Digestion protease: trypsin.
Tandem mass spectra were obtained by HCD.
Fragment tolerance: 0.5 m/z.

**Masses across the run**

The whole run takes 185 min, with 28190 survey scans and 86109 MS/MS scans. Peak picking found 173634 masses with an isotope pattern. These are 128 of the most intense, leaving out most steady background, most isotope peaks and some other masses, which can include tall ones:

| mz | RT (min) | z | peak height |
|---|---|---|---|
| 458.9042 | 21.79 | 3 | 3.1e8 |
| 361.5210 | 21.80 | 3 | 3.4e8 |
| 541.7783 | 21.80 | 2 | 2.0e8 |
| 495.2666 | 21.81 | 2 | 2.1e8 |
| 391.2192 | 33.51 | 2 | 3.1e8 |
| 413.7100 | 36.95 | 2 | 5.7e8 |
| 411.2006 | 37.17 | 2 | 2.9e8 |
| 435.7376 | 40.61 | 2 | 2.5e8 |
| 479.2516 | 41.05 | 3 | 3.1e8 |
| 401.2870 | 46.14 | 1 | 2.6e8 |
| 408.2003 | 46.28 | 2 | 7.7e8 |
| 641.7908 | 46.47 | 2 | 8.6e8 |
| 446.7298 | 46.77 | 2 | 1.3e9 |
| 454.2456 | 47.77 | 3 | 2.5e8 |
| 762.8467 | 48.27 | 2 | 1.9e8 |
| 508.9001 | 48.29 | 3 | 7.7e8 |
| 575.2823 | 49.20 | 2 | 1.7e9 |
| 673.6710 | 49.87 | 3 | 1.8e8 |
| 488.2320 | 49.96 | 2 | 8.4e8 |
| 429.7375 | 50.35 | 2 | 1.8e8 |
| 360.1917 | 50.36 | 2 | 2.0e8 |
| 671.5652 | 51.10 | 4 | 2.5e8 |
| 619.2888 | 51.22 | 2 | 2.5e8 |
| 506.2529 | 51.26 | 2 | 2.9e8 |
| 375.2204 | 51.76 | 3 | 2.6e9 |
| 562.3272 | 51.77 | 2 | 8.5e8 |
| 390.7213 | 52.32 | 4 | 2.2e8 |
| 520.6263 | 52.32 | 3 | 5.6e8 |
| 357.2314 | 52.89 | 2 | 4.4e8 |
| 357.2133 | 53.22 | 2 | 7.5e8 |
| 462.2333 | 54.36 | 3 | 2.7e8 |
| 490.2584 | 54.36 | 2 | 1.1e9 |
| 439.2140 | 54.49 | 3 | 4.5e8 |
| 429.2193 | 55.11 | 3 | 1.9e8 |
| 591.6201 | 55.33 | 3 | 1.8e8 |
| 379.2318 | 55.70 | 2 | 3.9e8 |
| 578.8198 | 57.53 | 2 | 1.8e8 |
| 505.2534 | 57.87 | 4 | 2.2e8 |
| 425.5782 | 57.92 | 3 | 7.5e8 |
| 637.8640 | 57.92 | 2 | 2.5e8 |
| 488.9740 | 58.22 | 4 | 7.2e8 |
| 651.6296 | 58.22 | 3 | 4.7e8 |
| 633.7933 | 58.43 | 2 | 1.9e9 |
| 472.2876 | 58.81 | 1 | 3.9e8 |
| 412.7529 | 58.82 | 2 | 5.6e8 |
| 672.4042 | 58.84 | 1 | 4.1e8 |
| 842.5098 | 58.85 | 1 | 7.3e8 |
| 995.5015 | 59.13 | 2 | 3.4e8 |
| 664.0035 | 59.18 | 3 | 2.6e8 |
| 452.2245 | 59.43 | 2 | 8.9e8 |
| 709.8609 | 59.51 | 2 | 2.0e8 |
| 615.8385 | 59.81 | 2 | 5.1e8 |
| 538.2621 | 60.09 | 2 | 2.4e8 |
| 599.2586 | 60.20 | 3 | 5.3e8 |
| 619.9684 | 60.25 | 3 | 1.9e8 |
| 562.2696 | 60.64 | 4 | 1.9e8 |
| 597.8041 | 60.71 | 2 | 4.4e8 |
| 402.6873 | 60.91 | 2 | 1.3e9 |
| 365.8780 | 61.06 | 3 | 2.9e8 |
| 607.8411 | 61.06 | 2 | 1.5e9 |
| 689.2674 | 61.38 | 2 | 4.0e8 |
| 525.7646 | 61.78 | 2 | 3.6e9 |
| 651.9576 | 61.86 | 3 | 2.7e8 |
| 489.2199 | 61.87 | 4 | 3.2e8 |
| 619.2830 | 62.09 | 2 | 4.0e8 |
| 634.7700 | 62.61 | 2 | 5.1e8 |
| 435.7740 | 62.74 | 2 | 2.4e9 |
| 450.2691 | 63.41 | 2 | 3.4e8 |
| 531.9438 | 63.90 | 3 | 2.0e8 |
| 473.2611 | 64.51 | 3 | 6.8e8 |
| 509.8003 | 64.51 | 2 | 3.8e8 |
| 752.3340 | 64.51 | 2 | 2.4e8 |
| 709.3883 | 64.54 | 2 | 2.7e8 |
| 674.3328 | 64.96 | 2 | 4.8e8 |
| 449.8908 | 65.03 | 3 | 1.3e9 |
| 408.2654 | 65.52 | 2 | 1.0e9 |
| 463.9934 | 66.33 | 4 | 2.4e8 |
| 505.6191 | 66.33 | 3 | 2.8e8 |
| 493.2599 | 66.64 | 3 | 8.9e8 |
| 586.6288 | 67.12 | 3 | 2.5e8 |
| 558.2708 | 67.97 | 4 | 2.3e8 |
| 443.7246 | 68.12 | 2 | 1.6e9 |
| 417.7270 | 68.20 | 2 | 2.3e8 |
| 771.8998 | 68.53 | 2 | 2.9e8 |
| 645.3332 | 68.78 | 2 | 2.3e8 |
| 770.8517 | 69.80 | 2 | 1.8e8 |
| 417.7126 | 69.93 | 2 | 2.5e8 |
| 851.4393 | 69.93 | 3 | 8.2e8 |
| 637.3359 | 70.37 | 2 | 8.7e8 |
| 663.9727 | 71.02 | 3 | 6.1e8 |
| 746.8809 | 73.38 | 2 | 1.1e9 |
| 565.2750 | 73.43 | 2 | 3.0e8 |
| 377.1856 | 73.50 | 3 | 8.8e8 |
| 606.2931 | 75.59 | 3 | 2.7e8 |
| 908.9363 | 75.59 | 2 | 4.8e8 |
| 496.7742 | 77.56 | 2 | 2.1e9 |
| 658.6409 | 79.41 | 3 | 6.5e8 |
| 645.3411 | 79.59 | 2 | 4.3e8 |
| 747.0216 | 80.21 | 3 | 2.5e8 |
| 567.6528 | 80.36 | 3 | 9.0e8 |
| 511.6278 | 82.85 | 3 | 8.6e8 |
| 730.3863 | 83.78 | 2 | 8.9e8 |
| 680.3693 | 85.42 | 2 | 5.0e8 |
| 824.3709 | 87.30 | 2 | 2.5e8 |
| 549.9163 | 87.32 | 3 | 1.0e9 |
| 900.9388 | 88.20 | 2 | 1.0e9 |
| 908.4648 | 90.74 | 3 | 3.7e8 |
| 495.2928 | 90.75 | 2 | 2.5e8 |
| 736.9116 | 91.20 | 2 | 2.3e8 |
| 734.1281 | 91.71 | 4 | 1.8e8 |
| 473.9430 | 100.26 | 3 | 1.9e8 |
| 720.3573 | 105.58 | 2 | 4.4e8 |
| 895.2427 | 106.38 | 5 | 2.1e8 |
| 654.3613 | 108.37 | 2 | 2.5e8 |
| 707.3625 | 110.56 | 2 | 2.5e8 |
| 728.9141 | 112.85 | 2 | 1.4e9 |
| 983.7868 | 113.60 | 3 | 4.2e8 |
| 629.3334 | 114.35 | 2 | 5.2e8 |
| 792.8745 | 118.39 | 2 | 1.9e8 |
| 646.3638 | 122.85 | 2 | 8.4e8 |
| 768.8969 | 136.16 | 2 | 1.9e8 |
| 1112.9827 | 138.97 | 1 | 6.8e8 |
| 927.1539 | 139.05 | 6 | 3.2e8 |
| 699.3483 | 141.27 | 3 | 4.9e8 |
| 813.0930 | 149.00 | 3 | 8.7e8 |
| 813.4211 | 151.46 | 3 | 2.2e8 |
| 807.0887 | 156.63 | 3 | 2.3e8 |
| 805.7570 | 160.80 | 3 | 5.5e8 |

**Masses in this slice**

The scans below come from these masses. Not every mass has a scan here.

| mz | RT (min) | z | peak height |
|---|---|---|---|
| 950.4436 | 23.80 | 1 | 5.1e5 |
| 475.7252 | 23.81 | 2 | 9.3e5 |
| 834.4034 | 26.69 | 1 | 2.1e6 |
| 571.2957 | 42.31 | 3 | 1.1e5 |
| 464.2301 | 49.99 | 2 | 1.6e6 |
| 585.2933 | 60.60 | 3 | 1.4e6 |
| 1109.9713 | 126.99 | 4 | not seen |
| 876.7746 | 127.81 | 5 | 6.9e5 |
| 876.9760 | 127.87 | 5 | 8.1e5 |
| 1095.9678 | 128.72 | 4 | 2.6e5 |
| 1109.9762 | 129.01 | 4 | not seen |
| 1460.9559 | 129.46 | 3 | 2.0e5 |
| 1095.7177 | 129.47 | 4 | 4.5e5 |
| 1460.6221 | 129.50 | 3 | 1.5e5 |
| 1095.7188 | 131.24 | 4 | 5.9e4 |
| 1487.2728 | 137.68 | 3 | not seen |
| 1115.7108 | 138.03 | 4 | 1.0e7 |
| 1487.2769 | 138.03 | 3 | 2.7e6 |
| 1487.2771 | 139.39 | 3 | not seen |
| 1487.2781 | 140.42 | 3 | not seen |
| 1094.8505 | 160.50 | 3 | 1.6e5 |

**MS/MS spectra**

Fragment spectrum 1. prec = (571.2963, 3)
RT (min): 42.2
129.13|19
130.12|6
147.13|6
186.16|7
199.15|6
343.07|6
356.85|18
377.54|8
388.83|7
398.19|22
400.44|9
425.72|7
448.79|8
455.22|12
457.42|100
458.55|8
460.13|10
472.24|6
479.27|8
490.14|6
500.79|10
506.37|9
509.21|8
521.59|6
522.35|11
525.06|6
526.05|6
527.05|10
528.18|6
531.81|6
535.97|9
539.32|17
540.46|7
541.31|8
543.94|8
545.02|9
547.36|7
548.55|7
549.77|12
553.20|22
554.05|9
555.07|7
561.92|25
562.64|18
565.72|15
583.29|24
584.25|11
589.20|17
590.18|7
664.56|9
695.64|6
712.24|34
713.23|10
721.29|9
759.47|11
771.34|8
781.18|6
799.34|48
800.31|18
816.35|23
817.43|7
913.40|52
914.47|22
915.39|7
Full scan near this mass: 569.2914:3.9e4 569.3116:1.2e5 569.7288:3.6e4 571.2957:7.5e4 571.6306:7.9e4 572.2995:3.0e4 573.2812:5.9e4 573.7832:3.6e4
Fragment annotation: {"a1 or y1-H2O": 129.13, "y1": 147.13, "b7++": 356.85, "b4": 398.19, "b8++ or y9-NH3++": 400.44, "b5": 455.22, "y10++": 457.42, "y5": 460.13, "y11++": 500.79, "b12-H2O++": 553.20, "b12++": 562.64, "b6": 583.29, "b6 isotope": 584.25, "y6": 589.20, "y6 isotope": 590.18, "b7": 712.24, "b7 isotope": 713.23, "y8": 759.47, "a8": 771.34, "b8": 799.34, "b8 isotope": 800.31, "y9": 816.35, "y9 isotope": 817.43, "y10": 913.40, "y10 isotope": 914.47}
Top hit: RAAVGQESPGGLEAGNAK 99%

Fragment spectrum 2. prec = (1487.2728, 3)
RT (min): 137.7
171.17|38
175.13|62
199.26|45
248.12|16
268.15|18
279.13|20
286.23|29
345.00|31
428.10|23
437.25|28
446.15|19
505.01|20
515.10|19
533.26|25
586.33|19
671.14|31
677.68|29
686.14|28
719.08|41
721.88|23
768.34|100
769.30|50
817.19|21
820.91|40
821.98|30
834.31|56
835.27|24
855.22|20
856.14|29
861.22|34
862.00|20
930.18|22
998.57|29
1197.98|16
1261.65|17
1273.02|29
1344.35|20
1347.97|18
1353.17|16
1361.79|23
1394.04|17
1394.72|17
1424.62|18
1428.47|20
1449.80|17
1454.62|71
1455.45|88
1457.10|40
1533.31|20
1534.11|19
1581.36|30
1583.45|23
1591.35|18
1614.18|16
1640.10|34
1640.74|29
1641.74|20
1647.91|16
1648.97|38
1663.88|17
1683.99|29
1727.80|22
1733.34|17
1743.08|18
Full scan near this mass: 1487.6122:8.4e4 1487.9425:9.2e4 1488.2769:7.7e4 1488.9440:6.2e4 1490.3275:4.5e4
Fragment annotation: none made
Top hit: not identified

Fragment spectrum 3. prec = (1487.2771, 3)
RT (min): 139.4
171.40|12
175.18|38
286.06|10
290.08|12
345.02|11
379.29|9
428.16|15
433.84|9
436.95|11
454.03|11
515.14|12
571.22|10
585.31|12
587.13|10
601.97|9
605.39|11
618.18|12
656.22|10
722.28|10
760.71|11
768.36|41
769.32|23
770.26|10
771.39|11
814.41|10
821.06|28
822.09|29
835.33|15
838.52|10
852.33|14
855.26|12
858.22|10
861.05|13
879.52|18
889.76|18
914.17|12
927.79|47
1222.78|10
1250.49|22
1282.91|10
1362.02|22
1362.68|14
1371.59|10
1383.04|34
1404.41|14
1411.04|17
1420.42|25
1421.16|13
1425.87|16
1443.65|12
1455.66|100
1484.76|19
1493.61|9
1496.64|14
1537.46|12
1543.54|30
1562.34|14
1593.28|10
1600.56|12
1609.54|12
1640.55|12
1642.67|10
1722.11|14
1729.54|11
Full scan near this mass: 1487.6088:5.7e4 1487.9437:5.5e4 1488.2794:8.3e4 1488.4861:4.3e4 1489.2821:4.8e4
Fragment annotation: {"y1": 175.18, "b3": 286.06, "y2": 290.08, "b4-H2O or y7++": 428.16, "b5-H3PO4": 515.14, "a6": 656.22, "y6": 768.36, "y6 isotope": 769.32, "y15++": 821.06, "y7 or y24+++": 855.26, "b8": 914.17, "y25++ or b25-H3PO4++": 1362.02, "y12": 1371.59, "y27++": 1493.61, "y14": 1543.54, "y15": 1640.55}
Top hit: TPSC(+57.02)S(+79.97)ADDYADLVFDC(+57.02)ADSQHSTPVPTAPTSAC(+57.02)SPSFFDR 55% or TPS(+79.97)C(+57.02)SADDYADLVFDC(+57.02)ADSQHSTPVPTAPTSAC(+57.02)SPSFFDR 10% or T(+79.97)PSC(+57.02)SADDYADLVFDC(+57.02)ADSQHSTPVPTAPTSAC(+57.02)SPSFFDR 10% or TPSC(+57.02)SADDY(+79.97)ADLVFDC(+57.02)ADSQHSTPVPTAPTSAC(+57.02)SPSFFDR 5% or something unlisted 20%

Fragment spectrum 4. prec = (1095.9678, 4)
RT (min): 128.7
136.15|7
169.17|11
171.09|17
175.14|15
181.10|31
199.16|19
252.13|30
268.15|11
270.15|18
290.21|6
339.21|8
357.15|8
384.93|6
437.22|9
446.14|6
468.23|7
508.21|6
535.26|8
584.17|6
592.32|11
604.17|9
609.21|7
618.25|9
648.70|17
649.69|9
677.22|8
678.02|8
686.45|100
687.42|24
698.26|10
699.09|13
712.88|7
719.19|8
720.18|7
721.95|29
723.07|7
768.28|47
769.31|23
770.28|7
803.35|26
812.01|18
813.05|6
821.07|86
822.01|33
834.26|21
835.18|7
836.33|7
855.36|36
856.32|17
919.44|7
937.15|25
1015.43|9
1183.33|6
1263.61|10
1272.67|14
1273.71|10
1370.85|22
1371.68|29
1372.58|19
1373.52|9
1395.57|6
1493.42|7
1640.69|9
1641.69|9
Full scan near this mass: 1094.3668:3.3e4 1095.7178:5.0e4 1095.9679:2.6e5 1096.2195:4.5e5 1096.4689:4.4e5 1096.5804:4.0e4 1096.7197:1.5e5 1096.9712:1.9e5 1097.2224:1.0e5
Fragment annotation: {"Y immonium": 136.15, "a2": 171.09, "y1": 175.14, "b2-H2O": 181.10, "b2": 199.16, "b3-H2O": 268.15, "y2": 290.21, "y6++": 384.93, "y3": 437.22, "b4": 446.14, "y8++": 508.21, "y4": 584.17, "b11++": 592.32, "b6": 604.17, "b12++": 648.70, "y12++": 686.45, "b13++": 698.26, "b7": 719.19, "y13++": 721.95, "y6": 768.28, "y6 isotope": 769.31, "y15++": 821.07, "b8": 834.26, "b8 isotope": 835.18, "y7": 855.36, "y7 isotope": 856.32, "y8": 1015.43, "b11": 1183.33, "b23-H2O++": 1263.61, "b23++": 1272.67, "b25++": 1370.85, "y12": 1371.68, "y12 isotope": 1372.58, "b13": 1395.57, "y27++": 1493.42, "y15": 1640.69, "y15 isotope": 1641.69}
Top hit: TPSC(+57.02)SADDYADLVFDC(+57.02)ADSQHSTPVPTAPTSAC(+57.02)SPSFFDR at M+1 90%

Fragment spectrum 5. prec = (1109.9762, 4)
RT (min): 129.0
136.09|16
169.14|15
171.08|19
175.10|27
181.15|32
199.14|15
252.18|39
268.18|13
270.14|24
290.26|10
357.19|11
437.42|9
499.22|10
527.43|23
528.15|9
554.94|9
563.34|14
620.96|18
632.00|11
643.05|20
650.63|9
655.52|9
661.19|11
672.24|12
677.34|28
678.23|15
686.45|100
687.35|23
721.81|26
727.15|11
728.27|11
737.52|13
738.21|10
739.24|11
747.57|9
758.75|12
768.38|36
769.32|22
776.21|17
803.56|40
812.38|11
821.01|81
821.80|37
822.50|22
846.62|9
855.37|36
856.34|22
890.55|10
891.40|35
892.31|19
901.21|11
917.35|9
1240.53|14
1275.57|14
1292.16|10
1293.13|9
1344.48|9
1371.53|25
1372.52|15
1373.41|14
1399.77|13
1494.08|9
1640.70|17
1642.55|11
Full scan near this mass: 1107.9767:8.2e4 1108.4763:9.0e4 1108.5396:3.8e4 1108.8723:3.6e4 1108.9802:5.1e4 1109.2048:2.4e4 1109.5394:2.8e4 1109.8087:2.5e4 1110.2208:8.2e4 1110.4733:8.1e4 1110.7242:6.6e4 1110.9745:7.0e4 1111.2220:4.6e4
Fragment annotation: none made
Top hit: no peptide assigned

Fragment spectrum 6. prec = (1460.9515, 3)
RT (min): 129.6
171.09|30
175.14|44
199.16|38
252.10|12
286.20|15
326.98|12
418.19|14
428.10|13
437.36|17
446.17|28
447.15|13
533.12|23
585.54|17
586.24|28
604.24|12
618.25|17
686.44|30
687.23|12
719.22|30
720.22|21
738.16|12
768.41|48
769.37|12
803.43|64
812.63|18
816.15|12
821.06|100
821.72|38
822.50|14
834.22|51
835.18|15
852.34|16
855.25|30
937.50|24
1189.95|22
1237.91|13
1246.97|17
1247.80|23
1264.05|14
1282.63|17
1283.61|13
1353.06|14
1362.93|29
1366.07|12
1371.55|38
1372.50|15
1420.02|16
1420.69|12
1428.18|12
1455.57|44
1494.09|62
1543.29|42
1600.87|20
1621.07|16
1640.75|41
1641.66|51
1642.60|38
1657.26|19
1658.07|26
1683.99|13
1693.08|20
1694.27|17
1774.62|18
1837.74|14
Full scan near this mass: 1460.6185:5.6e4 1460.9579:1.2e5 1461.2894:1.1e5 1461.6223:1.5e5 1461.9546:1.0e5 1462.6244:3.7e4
Fragment annotation: {"a2": 171.09, "y1": 175.14, "b2": 199.16, "b3": 286.20, "b4-H2O or y7++": 428.10, "y3": 437.36, "b4": 446.17, "b5": 533.12, "b6-H2O": 586.24, "b6": 604.24, "y12++": 686.44, "b7": 719.22, "y6": 768.41, "y6 isotope": 769.37, "b8-H2O": 816.15, "y15++": 821.06, "b8": 834.22, "b8 isotope": 835.18, "y7": 855.25, "y22++": 1189.95, "y23++": 1246.97, "b23-H2O++": 1264.05, "y24++": 1282.63, "y25++": 1362.93, "y37+++": 1366.07, "y12": 1371.55, "y12 isotope": 1372.50, "y26++ or b26++": 1420.02, "y27++": 1494.09, "y28++": 1543.29, "y15": 1640.75, "y15 isotope": 1641.66, "y30++": 1657.26, "b32++ or y31-H2O++": 1683.99, "y31++": 1693.08, "y32++": 1774.62}
Top hit: TPSC(+57.02)SADDYADLVFDC(+57.02)ADSQ(+0.98)HSTPVPTAPTSAC(+57.02)SPSFFDR 65% or something unlisted 35%

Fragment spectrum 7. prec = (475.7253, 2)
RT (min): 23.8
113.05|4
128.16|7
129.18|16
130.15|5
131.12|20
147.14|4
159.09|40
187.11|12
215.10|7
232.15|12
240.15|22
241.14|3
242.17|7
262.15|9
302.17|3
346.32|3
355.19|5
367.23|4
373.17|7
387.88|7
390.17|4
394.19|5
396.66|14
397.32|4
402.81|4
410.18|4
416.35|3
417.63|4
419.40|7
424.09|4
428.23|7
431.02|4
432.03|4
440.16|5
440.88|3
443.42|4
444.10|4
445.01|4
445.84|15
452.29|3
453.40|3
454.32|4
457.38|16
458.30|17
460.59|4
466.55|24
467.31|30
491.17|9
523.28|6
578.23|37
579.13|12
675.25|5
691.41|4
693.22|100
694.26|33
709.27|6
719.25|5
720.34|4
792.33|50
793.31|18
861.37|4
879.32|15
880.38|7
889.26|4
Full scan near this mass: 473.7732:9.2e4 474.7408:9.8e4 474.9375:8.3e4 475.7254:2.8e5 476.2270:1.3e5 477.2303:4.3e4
Fragment annotation: {"a2": 131.12, "y1": 147.14, "b2": 159.09, "b3-H2O": 240.15, "y2": 262.15, "b4-H2O": 355.19, "y3": 390.17, "y7++": 396.66, "y8++": 440.16, "precursor-H2O++": 466.55, "y4": 491.17, "y5": 578.23, "y5 isotope": 579.13, "y6-H2O": 675.25, "y6": 693.22, "y6 isotope": 694.26, "y7": 792.33, "y7 isotope": 793.31, "y8-H2O": 861.37, "y8": 879.32, "y8 isotope": 880.38}
Top hit: ASVDSTQDK 99%

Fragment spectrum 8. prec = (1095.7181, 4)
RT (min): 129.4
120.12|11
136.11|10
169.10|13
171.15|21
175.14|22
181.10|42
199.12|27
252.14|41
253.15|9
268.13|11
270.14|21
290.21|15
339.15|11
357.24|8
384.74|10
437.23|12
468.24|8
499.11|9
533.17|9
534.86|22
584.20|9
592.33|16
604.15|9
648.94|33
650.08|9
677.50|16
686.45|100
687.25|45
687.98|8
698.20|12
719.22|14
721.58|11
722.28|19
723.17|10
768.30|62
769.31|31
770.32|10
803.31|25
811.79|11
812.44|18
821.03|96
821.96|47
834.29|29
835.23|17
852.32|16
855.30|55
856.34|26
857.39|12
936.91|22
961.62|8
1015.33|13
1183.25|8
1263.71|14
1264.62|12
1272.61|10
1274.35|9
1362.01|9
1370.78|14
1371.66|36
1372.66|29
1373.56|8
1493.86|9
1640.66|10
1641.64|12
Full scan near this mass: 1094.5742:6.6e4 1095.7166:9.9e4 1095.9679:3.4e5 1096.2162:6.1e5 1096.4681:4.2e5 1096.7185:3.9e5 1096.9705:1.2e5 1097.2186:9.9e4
Fragment annotation: {"F immonium": 120.12, "Y immonium": 136.11, "a2": 171.15, "y1": 175.14, "b2-H2O": 181.10, "b2": 199.12, "b3-H2O": 268.13, "y2": 290.21, "y6++": 384.74, "y3": 437.23, "b5": 533.17, "b10++ or y9-H2O++": 534.86, "y4": 584.20, "b11++": 592.33, "b6": 604.15, "b12++": 648.94, "y12++": 686.45, "b7": 719.22, "y6": 768.30, "y6 isotope": 769.31, "y15++": 821.03, "b8": 834.29, "b8 isotope": 835.23, "y7 or y24+++": 855.30, "y8": 1015.33, "y32+++ or b11": 1183.25, "b23-H2O++": 1263.71, "b23++": 1272.61, "b25++": 1370.78, "y12": 1371.66, "y12 isotope": 1372.66, "y15": 1640.66, "y15 isotope": 1641.64}
Top hit: TPSC(+57.02)SADDYADLVFDC(+57.02)ADSQHSTPVPTAPTSAC(+57.02)SPSFFDR 90%

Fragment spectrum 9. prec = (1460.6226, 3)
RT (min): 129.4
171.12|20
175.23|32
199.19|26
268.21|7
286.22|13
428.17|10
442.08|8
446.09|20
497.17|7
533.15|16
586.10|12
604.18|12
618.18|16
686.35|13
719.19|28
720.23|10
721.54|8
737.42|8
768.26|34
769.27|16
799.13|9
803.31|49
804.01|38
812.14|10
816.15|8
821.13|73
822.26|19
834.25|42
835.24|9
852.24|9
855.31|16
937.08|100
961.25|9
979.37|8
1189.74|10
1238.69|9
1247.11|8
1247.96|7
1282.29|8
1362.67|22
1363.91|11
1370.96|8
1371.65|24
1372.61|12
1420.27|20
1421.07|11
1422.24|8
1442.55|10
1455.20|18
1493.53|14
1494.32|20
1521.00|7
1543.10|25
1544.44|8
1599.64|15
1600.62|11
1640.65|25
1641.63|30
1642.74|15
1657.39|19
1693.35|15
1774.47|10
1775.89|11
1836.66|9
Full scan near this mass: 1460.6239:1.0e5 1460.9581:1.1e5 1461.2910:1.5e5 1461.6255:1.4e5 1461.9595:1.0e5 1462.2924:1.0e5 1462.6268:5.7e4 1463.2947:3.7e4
Same neutral mass as scan 8, in a different charge state and at about the same time. The peaks in common include scan 8's b8, b25++, y1, y6, y12, y12++, y15 and y15++.
Fragment annotation: {"a2": 171.12, "y1": 175.23, "b2": 199.19, "b3-H2O": 268.21, "b3": 286.22, "y7++ or b4-H2O": 428.17, "b4": 446.09, "b5": 533.15, "b6-H2O": 586.10, "b6": 604.18, "y12++": 686.35, "b7": 719.19, "b7 isotope": 720.23, "y6": 768.26, "y6 isotope": 769.27, "b8-H2O": 816.15, "y15++": 821.13, "b8": 834.25, "b8 isotope": 835.24, "y7": 855.31, "b9-H2O": 979.37, "y24++": 1282.29, "b25++": 1370.96, "y12": 1371.65, "y12 isotope": 1372.61, "y13": 1442.55, "y27++": 1493.53, "y28++": 1543.10, "y29++": 1599.64, "y15": 1640.65, "y15 isotope": 1641.63, "y17": 1836.66}
Top hit: TPSC(+57.02)SADDYADLVFDC(+57.02)ADSQHSTPVPTAPTSAC(+57.02)SPSFFDR 90%

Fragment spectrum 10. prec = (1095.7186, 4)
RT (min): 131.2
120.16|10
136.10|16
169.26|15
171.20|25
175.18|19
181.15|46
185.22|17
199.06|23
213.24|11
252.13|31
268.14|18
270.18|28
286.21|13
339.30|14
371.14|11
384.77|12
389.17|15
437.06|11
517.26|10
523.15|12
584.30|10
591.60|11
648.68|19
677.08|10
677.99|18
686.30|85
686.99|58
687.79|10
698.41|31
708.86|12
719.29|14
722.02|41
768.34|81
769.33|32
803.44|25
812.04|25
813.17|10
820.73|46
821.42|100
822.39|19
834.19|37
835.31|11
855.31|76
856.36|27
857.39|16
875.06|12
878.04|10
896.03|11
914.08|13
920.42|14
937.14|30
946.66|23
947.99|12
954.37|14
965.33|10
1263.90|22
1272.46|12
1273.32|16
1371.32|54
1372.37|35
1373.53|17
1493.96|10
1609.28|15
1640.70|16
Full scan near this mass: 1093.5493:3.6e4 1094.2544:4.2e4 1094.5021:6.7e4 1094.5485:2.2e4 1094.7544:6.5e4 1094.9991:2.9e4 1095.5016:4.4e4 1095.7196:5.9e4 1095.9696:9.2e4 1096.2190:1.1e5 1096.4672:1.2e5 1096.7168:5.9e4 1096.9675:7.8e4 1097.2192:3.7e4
The same neutral mass as scan 9, in a different charge state, but 2 min later. The peaks in common include that scan's b7, b8, y1, y6, y7, y12++, y15 and y15++.
Fragment annotation: {"Y immonium": 136.10, "y1": 175.18, "b2": 199.06, "b3-H2O": 268.14, "y6++": 384.77, "y3": 437.06, "y4": 584.30, "b12++": 648.68, "y12++": 686.30, "b13++": 698.41, "b7": 719.29, "y13++": 722.02, "y6": 768.34, "y6 isotope": 769.33, "y15++": 820.73, "b8": 834.19, "b8 isotope": 835.31, "y7": 855.31, "y7 isotope": 856.36, "b23-NH3++ or b23-H2O++": 1263.90, "b23++": 1272.46, "y15": 1640.70}
Top hit: TPSC(+57.02)SADDYADLVFDC(+57.02)ADSQHSTPVPTAPTSAC(+57.02)SPSFFDR 90%

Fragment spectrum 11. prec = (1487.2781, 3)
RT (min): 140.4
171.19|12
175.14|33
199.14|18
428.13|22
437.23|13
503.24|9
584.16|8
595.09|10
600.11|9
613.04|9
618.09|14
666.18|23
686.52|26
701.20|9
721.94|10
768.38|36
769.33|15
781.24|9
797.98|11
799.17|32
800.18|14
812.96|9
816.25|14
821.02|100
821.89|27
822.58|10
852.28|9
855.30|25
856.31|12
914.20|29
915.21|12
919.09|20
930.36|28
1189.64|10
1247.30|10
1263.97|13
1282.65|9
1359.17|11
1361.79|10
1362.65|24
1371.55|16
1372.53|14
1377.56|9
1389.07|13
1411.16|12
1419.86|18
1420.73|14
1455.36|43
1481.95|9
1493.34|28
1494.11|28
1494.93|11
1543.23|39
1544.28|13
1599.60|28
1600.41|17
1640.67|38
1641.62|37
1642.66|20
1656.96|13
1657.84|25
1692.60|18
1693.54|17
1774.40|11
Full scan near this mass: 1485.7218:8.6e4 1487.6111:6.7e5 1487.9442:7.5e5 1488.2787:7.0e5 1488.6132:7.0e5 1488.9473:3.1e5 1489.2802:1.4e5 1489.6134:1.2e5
Against scan 9, the neutral mass is about 79.97 Da heavier. The peaks in common include that scan's y6, y7, y12, y12++, y15, y15++, y27++ and y29++. Shifted by that mass: scan 9's b5 to 613.04, b7 to 799.17, b8 to 914.20.
Fragment annotation: {"a2": 171.19, "y1": 175.14, "b2": 199.14, "b4-H3PO4 or y7++": 428.13, "y3": 437.23, "y4": 584.16, "b5-H2O": 595.09, "b5": 613.04, "b6-H2O": 666.18, "y12++": 686.52, "b7-H3PO4": 701.20, "y13++": 721.94, "y6": 768.38, "y6 isotope": 769.33, "b7-H2O": 781.24, "b7": 799.17, "b7 isotope": 800.18, "b8-H3PO4": 816.25, "y15++": 821.02, "y7": 855.30, "y7 isotope": 856.31, "b8": 914.20, "b8 isotope": 915.21, "y17++": 919.09, "y12": 1371.55, "y12 isotope": 1372.53, "b13-H3PO4": 1377.56, "y26++": 1419.86, "y27++": 1493.34, "y29++": 1599.60, "y15": 1640.67, "y15 isotope": 1641.62, "y30++": 1656.96, "y31++": 1692.60}
Top hit: TPS(+79.97)C(+57.02)SADDYADLVFDC(+57.02)ADSQHSTPVPTAPTSAC(+57.02)SPSFFDR 70% or TPSC(+57.02)S(+79.97)ADDYADLVFDC(+57.02)ADSQHSTPVPTAPTSAC(+57.02)SPSFFDR 20% or T(+79.97)PSC(+57.02)SADDYADLVFDC(+57.02)ADSQHSTPVPTAPTSAC(+57.02)SPSFFDR 5%

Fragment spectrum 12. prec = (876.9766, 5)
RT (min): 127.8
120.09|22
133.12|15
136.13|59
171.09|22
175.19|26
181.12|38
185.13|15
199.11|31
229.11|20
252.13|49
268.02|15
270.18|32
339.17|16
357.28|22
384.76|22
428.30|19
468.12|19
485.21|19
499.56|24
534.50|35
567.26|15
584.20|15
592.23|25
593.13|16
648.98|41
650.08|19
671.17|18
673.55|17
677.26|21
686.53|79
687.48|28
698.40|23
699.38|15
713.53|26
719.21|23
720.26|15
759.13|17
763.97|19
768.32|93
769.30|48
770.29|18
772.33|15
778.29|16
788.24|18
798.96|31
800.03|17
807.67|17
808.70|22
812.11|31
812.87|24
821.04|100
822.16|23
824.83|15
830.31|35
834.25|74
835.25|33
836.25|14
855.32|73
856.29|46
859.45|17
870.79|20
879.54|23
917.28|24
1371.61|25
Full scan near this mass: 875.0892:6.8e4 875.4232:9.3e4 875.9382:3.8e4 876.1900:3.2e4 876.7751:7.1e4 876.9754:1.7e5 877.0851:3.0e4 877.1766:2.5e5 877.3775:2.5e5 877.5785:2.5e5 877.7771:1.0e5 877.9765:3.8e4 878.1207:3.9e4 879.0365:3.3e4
Fragment annotation: {"F immonium": 120.09, "Y immonium": 136.13, "a2": 171.09, "y1": 175.19, "b2-H2O": 181.12, "b2": 199.11, "b3-H2O": 268.02, "y6++": 384.76, "y7++": 428.30, "y4-NH3": 567.26, "y4": 584.20, "b11++": 592.23, "b12++": 648.98, "y5": 671.17, "y12++": 686.53, "b13++": 698.40, "b7": 719.21, "y6": 768.32, "y6 isotope": 769.30, "y15++": 821.04, "b8": 834.25, "b8 isotope": 835.25, "y7": 855.32, "y7 isotope": 856.29, "y12": 1371.61}
Top hit: TPSC(+57.02)SADDYADLVFDC(+57.02)ADSQHSTPVPTAPTSAC(+57.02)SPSFFDR at M+1 90%

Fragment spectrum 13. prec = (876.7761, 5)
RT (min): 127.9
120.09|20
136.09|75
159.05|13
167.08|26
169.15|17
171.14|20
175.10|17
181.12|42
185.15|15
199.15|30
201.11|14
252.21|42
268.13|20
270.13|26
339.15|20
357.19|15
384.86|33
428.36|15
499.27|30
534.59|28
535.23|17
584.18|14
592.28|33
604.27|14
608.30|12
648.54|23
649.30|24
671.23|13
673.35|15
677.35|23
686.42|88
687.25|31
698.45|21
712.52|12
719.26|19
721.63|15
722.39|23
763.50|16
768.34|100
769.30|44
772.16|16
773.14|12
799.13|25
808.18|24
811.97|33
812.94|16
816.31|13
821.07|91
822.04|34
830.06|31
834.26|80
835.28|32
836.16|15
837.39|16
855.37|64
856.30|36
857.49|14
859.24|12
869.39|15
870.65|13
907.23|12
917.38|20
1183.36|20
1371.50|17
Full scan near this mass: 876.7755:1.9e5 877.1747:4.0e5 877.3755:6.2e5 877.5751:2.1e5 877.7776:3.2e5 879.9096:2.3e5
The same neutral mass as scan 8, in a different charge state. The peaks in common include scan 8's b11++, y1, y4, y6, y6++, y12, y12++ and y15++.
Fragment annotation: {"F immonium": 120.09, "Y immonium": 136.09, "a2": 171.14, "y1": 175.10, "b2-H2O": 181.12, "b2": 199.15, "b3-H2O": 268.13, "y6++": 384.86, "y7++": 428.36, "y4": 584.18, "b11++": 592.28, "b6": 604.27, "y5": 671.23, "y12++": 686.42, "b13++": 698.45, "b7": 719.26, "y20+++ or y13++": 721.63, "y6": 768.34, "y6 isotope": 769.30, "b8-H2O": 816.31, "y15++": 821.07, "b8": 834.26, "b8 isotope": 835.28, "y7-H2O": 837.39, "y7": 855.37, "y7 isotope": 856.30, "y16++": 870.65, "b11": 1183.36, "y12": 1371.50}
Top hit: TPSC(+57.02)SADDYADLVFDC(+57.02)ADSQHSTPVPTAPTSAC(+57.02)SPSFFDR 90%

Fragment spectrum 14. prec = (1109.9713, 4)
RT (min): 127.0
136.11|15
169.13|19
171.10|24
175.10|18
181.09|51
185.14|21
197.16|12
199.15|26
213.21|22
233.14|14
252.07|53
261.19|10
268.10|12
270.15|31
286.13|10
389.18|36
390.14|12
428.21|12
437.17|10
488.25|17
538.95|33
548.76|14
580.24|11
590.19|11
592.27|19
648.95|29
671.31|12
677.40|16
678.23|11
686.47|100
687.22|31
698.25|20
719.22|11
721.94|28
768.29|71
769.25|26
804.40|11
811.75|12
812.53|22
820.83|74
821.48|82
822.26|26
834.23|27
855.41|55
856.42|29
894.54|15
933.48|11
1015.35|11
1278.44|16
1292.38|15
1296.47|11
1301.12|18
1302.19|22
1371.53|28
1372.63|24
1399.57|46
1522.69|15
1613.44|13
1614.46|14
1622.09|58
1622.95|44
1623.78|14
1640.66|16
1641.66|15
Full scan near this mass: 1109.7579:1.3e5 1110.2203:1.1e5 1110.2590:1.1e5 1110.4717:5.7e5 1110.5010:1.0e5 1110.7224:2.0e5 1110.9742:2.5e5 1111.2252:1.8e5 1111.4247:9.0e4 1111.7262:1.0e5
Fragment annotation: {"Y immonium": 136.11, "a2": 171.10, "y1": 175.10, "b2-H2O": 181.09, "b2": 199.15, "b3-H2O": 268.10, "b3": 286.13, "y7++ or b4-H2O": 428.21, "y3": 437.17, "b11++": 592.27, "y5": 671.31, "y12++": 686.47, "b13++": 698.25, "b7": 719.22, "y13++": 721.94, "y6": 768.29, "y6 isotope": 769.25, "y15++": 820.83, "b8": 834.23, "y7": 855.41, "y7 isotope": 856.42, "y8": 1015.35, "b12-H2O": 1278.44, "b12": 1296.47, "b23++": 1301.12, "y12": 1371.53, "y12 isotope": 1372.63, "b25++": 1399.57, "y15": 1640.66, "y15 isotope": 1641.66}
Top hit: TPSC(+57.02)SADDYADLVFDC(+57.02)ADSQH(+57.02)STPVPTAPTSAC(+57.02)SPSFFDR 25% or something unlisted 75%

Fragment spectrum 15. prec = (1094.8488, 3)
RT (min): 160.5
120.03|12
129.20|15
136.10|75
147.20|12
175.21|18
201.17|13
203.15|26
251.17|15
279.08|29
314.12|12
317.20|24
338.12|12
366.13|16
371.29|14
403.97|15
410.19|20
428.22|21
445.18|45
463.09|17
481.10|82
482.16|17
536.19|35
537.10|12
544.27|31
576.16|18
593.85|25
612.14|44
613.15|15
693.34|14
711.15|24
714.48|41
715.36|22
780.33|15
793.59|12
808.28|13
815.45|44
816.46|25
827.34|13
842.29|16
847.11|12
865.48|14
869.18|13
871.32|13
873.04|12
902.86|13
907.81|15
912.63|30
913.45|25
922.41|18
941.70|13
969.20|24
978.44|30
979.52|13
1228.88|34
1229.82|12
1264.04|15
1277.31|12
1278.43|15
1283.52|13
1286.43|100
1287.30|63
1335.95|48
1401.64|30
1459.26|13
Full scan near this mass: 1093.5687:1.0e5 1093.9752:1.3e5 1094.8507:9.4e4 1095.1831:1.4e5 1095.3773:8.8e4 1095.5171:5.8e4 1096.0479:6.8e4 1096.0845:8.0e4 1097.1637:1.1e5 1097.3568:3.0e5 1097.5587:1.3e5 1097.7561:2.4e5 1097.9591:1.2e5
Fragment annotation: {"Y immonium": 136.10, "y1": 147.20, "b2": 203.15, "y3": 317.20, "a3": 338.12, "b3": 366.13, "y4-NH3": 428.22, "y4": 445.18, "b4-H2O": 463.09, "b4": 481.10, "b4 isotope": 482.16, "y5": 544.27, "b5": 612.14, "b5 isotope": 613.15, "b6": 711.15, "y7": 714.48, "y7 isotope": 715.36, "b7-H2O or b13++": 808.28, "y8": 815.45, "y8 isotope": 816.46, "y16++": 912.63, "y17++": 969.20, "y9": 978.44, "y9 isotope": 979.52, "y21++": 1228.88, "y22-H2O++": 1277.31, "y22++": 1286.43, "y23++": 1335.95, "y24++": 1401.64}
Top hit: SDYDMVDYLNELRESC(+57.02)LEAYTGIVQGLK at M+1 45% or SDYDMVDYLN(+0.98)ELRESC(+57.02)LEAYTGIVQGLK 35% or something unlisted 20%

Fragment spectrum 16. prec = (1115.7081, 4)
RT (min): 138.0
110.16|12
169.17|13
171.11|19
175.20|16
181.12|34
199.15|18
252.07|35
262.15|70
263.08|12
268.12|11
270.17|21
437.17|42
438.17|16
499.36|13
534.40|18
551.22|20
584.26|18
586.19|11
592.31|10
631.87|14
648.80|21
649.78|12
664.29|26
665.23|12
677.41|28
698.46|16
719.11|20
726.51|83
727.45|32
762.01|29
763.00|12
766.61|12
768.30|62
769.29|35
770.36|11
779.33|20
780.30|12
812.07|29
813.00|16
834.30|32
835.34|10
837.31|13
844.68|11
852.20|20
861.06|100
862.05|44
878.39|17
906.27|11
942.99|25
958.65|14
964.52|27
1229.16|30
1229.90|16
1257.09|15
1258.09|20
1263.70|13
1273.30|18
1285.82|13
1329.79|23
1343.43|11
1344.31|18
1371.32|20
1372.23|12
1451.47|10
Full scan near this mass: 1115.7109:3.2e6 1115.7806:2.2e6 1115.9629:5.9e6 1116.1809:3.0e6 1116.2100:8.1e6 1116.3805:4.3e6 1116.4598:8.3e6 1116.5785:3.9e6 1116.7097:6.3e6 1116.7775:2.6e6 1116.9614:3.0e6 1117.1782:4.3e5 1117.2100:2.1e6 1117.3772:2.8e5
Compared with scan 9, the neutral mass is about 79.96 Da heavier. The peaks in common include scan 9's b2, b7, b8, y1 and y6. Shifted by that mass, divided by the ion's charge: that scan's y12 to 1451.47, y12++ to 726.51, y15++ to 861.06.
Fragment annotation: {"H immonium": 110.16, "a2": 171.11, "y1": 175.20, "b2-H2O": 181.12, "b2": 199.15, "b3-H2O": 268.12, "y3": 437.17, "y3 isotope": 438.17, "y8-H3PO4++ or b9++": 499.36, "y4": 584.26, "b6-H2O": 586.19, "b7": 719.11, "y12++": 726.51, "y13++": 762.01, "y6": 768.30, "y6 isotope": 769.29, "b8": 834.30, "b8 isotope": 835.34, "y7-H3PO4": 837.31, "y15++": 861.06, "y22++": 1229.16, "b23-H2O++": 1263.70, "y24-H3PO4++": 1273.30, "y12": 1451.47}
Top hit: TPSC(+57.02)SADDYADLVFDC(+57.02)ADSQHSTPVPTAPTSAC(+57.02)S(+79.97)PSFFDR 85% or something unlisted 15%

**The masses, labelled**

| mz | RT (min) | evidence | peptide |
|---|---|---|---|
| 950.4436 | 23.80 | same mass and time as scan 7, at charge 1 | ASVDSTQDK |
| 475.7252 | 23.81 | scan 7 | ASVDSTQDK |
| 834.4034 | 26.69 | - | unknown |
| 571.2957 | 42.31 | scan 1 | RAAVGQESPGGLEAGNAK |
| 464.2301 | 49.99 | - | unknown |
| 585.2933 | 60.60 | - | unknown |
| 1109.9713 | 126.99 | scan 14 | TPSC(+57.02)SADDYADLVFDC(+57.02)ADSQH(+57.02)STPVPTAPTSAC(+57.02)SPSFFDR (only a guess) |
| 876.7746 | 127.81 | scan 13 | TPSC(+57.02)SADDYADLVFDC(+57.02)ADSQHSTPVPTAPTSAC(+57.02)SPSFFDR |
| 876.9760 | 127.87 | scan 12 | TPSC(+57.02)SADDYADLVFDC(+57.02)ADSQHSTPVPTAPTSAC(+57.02)SPSFFDR at M+1 |
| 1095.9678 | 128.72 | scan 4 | TPSC(+57.02)SADDYADLVFDC(+57.02)ADSQHSTPVPTAPTSAC(+57.02)SPSFFDR at M+1 |
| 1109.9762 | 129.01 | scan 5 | unknown |
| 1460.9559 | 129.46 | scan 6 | TPSC(+57.02)SADDYADLVFDC(+57.02)ADSQ(+0.98)HSTPVPTAPTSAC(+57.02)SPSFFDR (uncertain) |
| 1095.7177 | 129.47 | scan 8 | TPSC(+57.02)SADDYADLVFDC(+57.02)ADSQHSTPVPTAPTSAC(+57.02)SPSFFDR |
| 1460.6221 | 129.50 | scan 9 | TPSC(+57.02)SADDYADLVFDC(+57.02)ADSQHSTPVPTAPTSAC(+57.02)SPSFFDR |
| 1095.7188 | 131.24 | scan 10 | TPSC(+57.02)SADDYADLVFDC(+57.02)ADSQHSTPVPTAPTSAC(+57.02)SPSFFDR |
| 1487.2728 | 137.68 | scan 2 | unknown |
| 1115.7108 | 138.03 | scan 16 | TPSC(+57.02)SADDYADLVFDC(+57.02)ADSQHSTPVPTAPTSAC(+57.02)S(+79.97)PSFFDR |
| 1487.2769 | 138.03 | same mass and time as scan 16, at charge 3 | TPSC(+57.02)SADDYADLVFDC(+57.02)ADSQHSTPVPTAPTSAC(+57.02)S(+79.97)PSFFDR |
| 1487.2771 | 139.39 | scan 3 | TPSC(+57.02)S(+79.97)ADDYADLVFDC(+57.02)ADSQHSTPVPTAPTSAC(+57.02)SPSFFDR (uncertain) |
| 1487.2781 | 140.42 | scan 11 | TPS(+79.97)C(+57.02)SADDYADLVFDC(+57.02)ADSQHSTPVPTAPTSAC(+57.02)SPSFFDR (site uncertain) |
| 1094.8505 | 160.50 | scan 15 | SDYDMVDYLNELRESC(+57.02)LEAYTGIVQGLK at M+1 (only a guess) |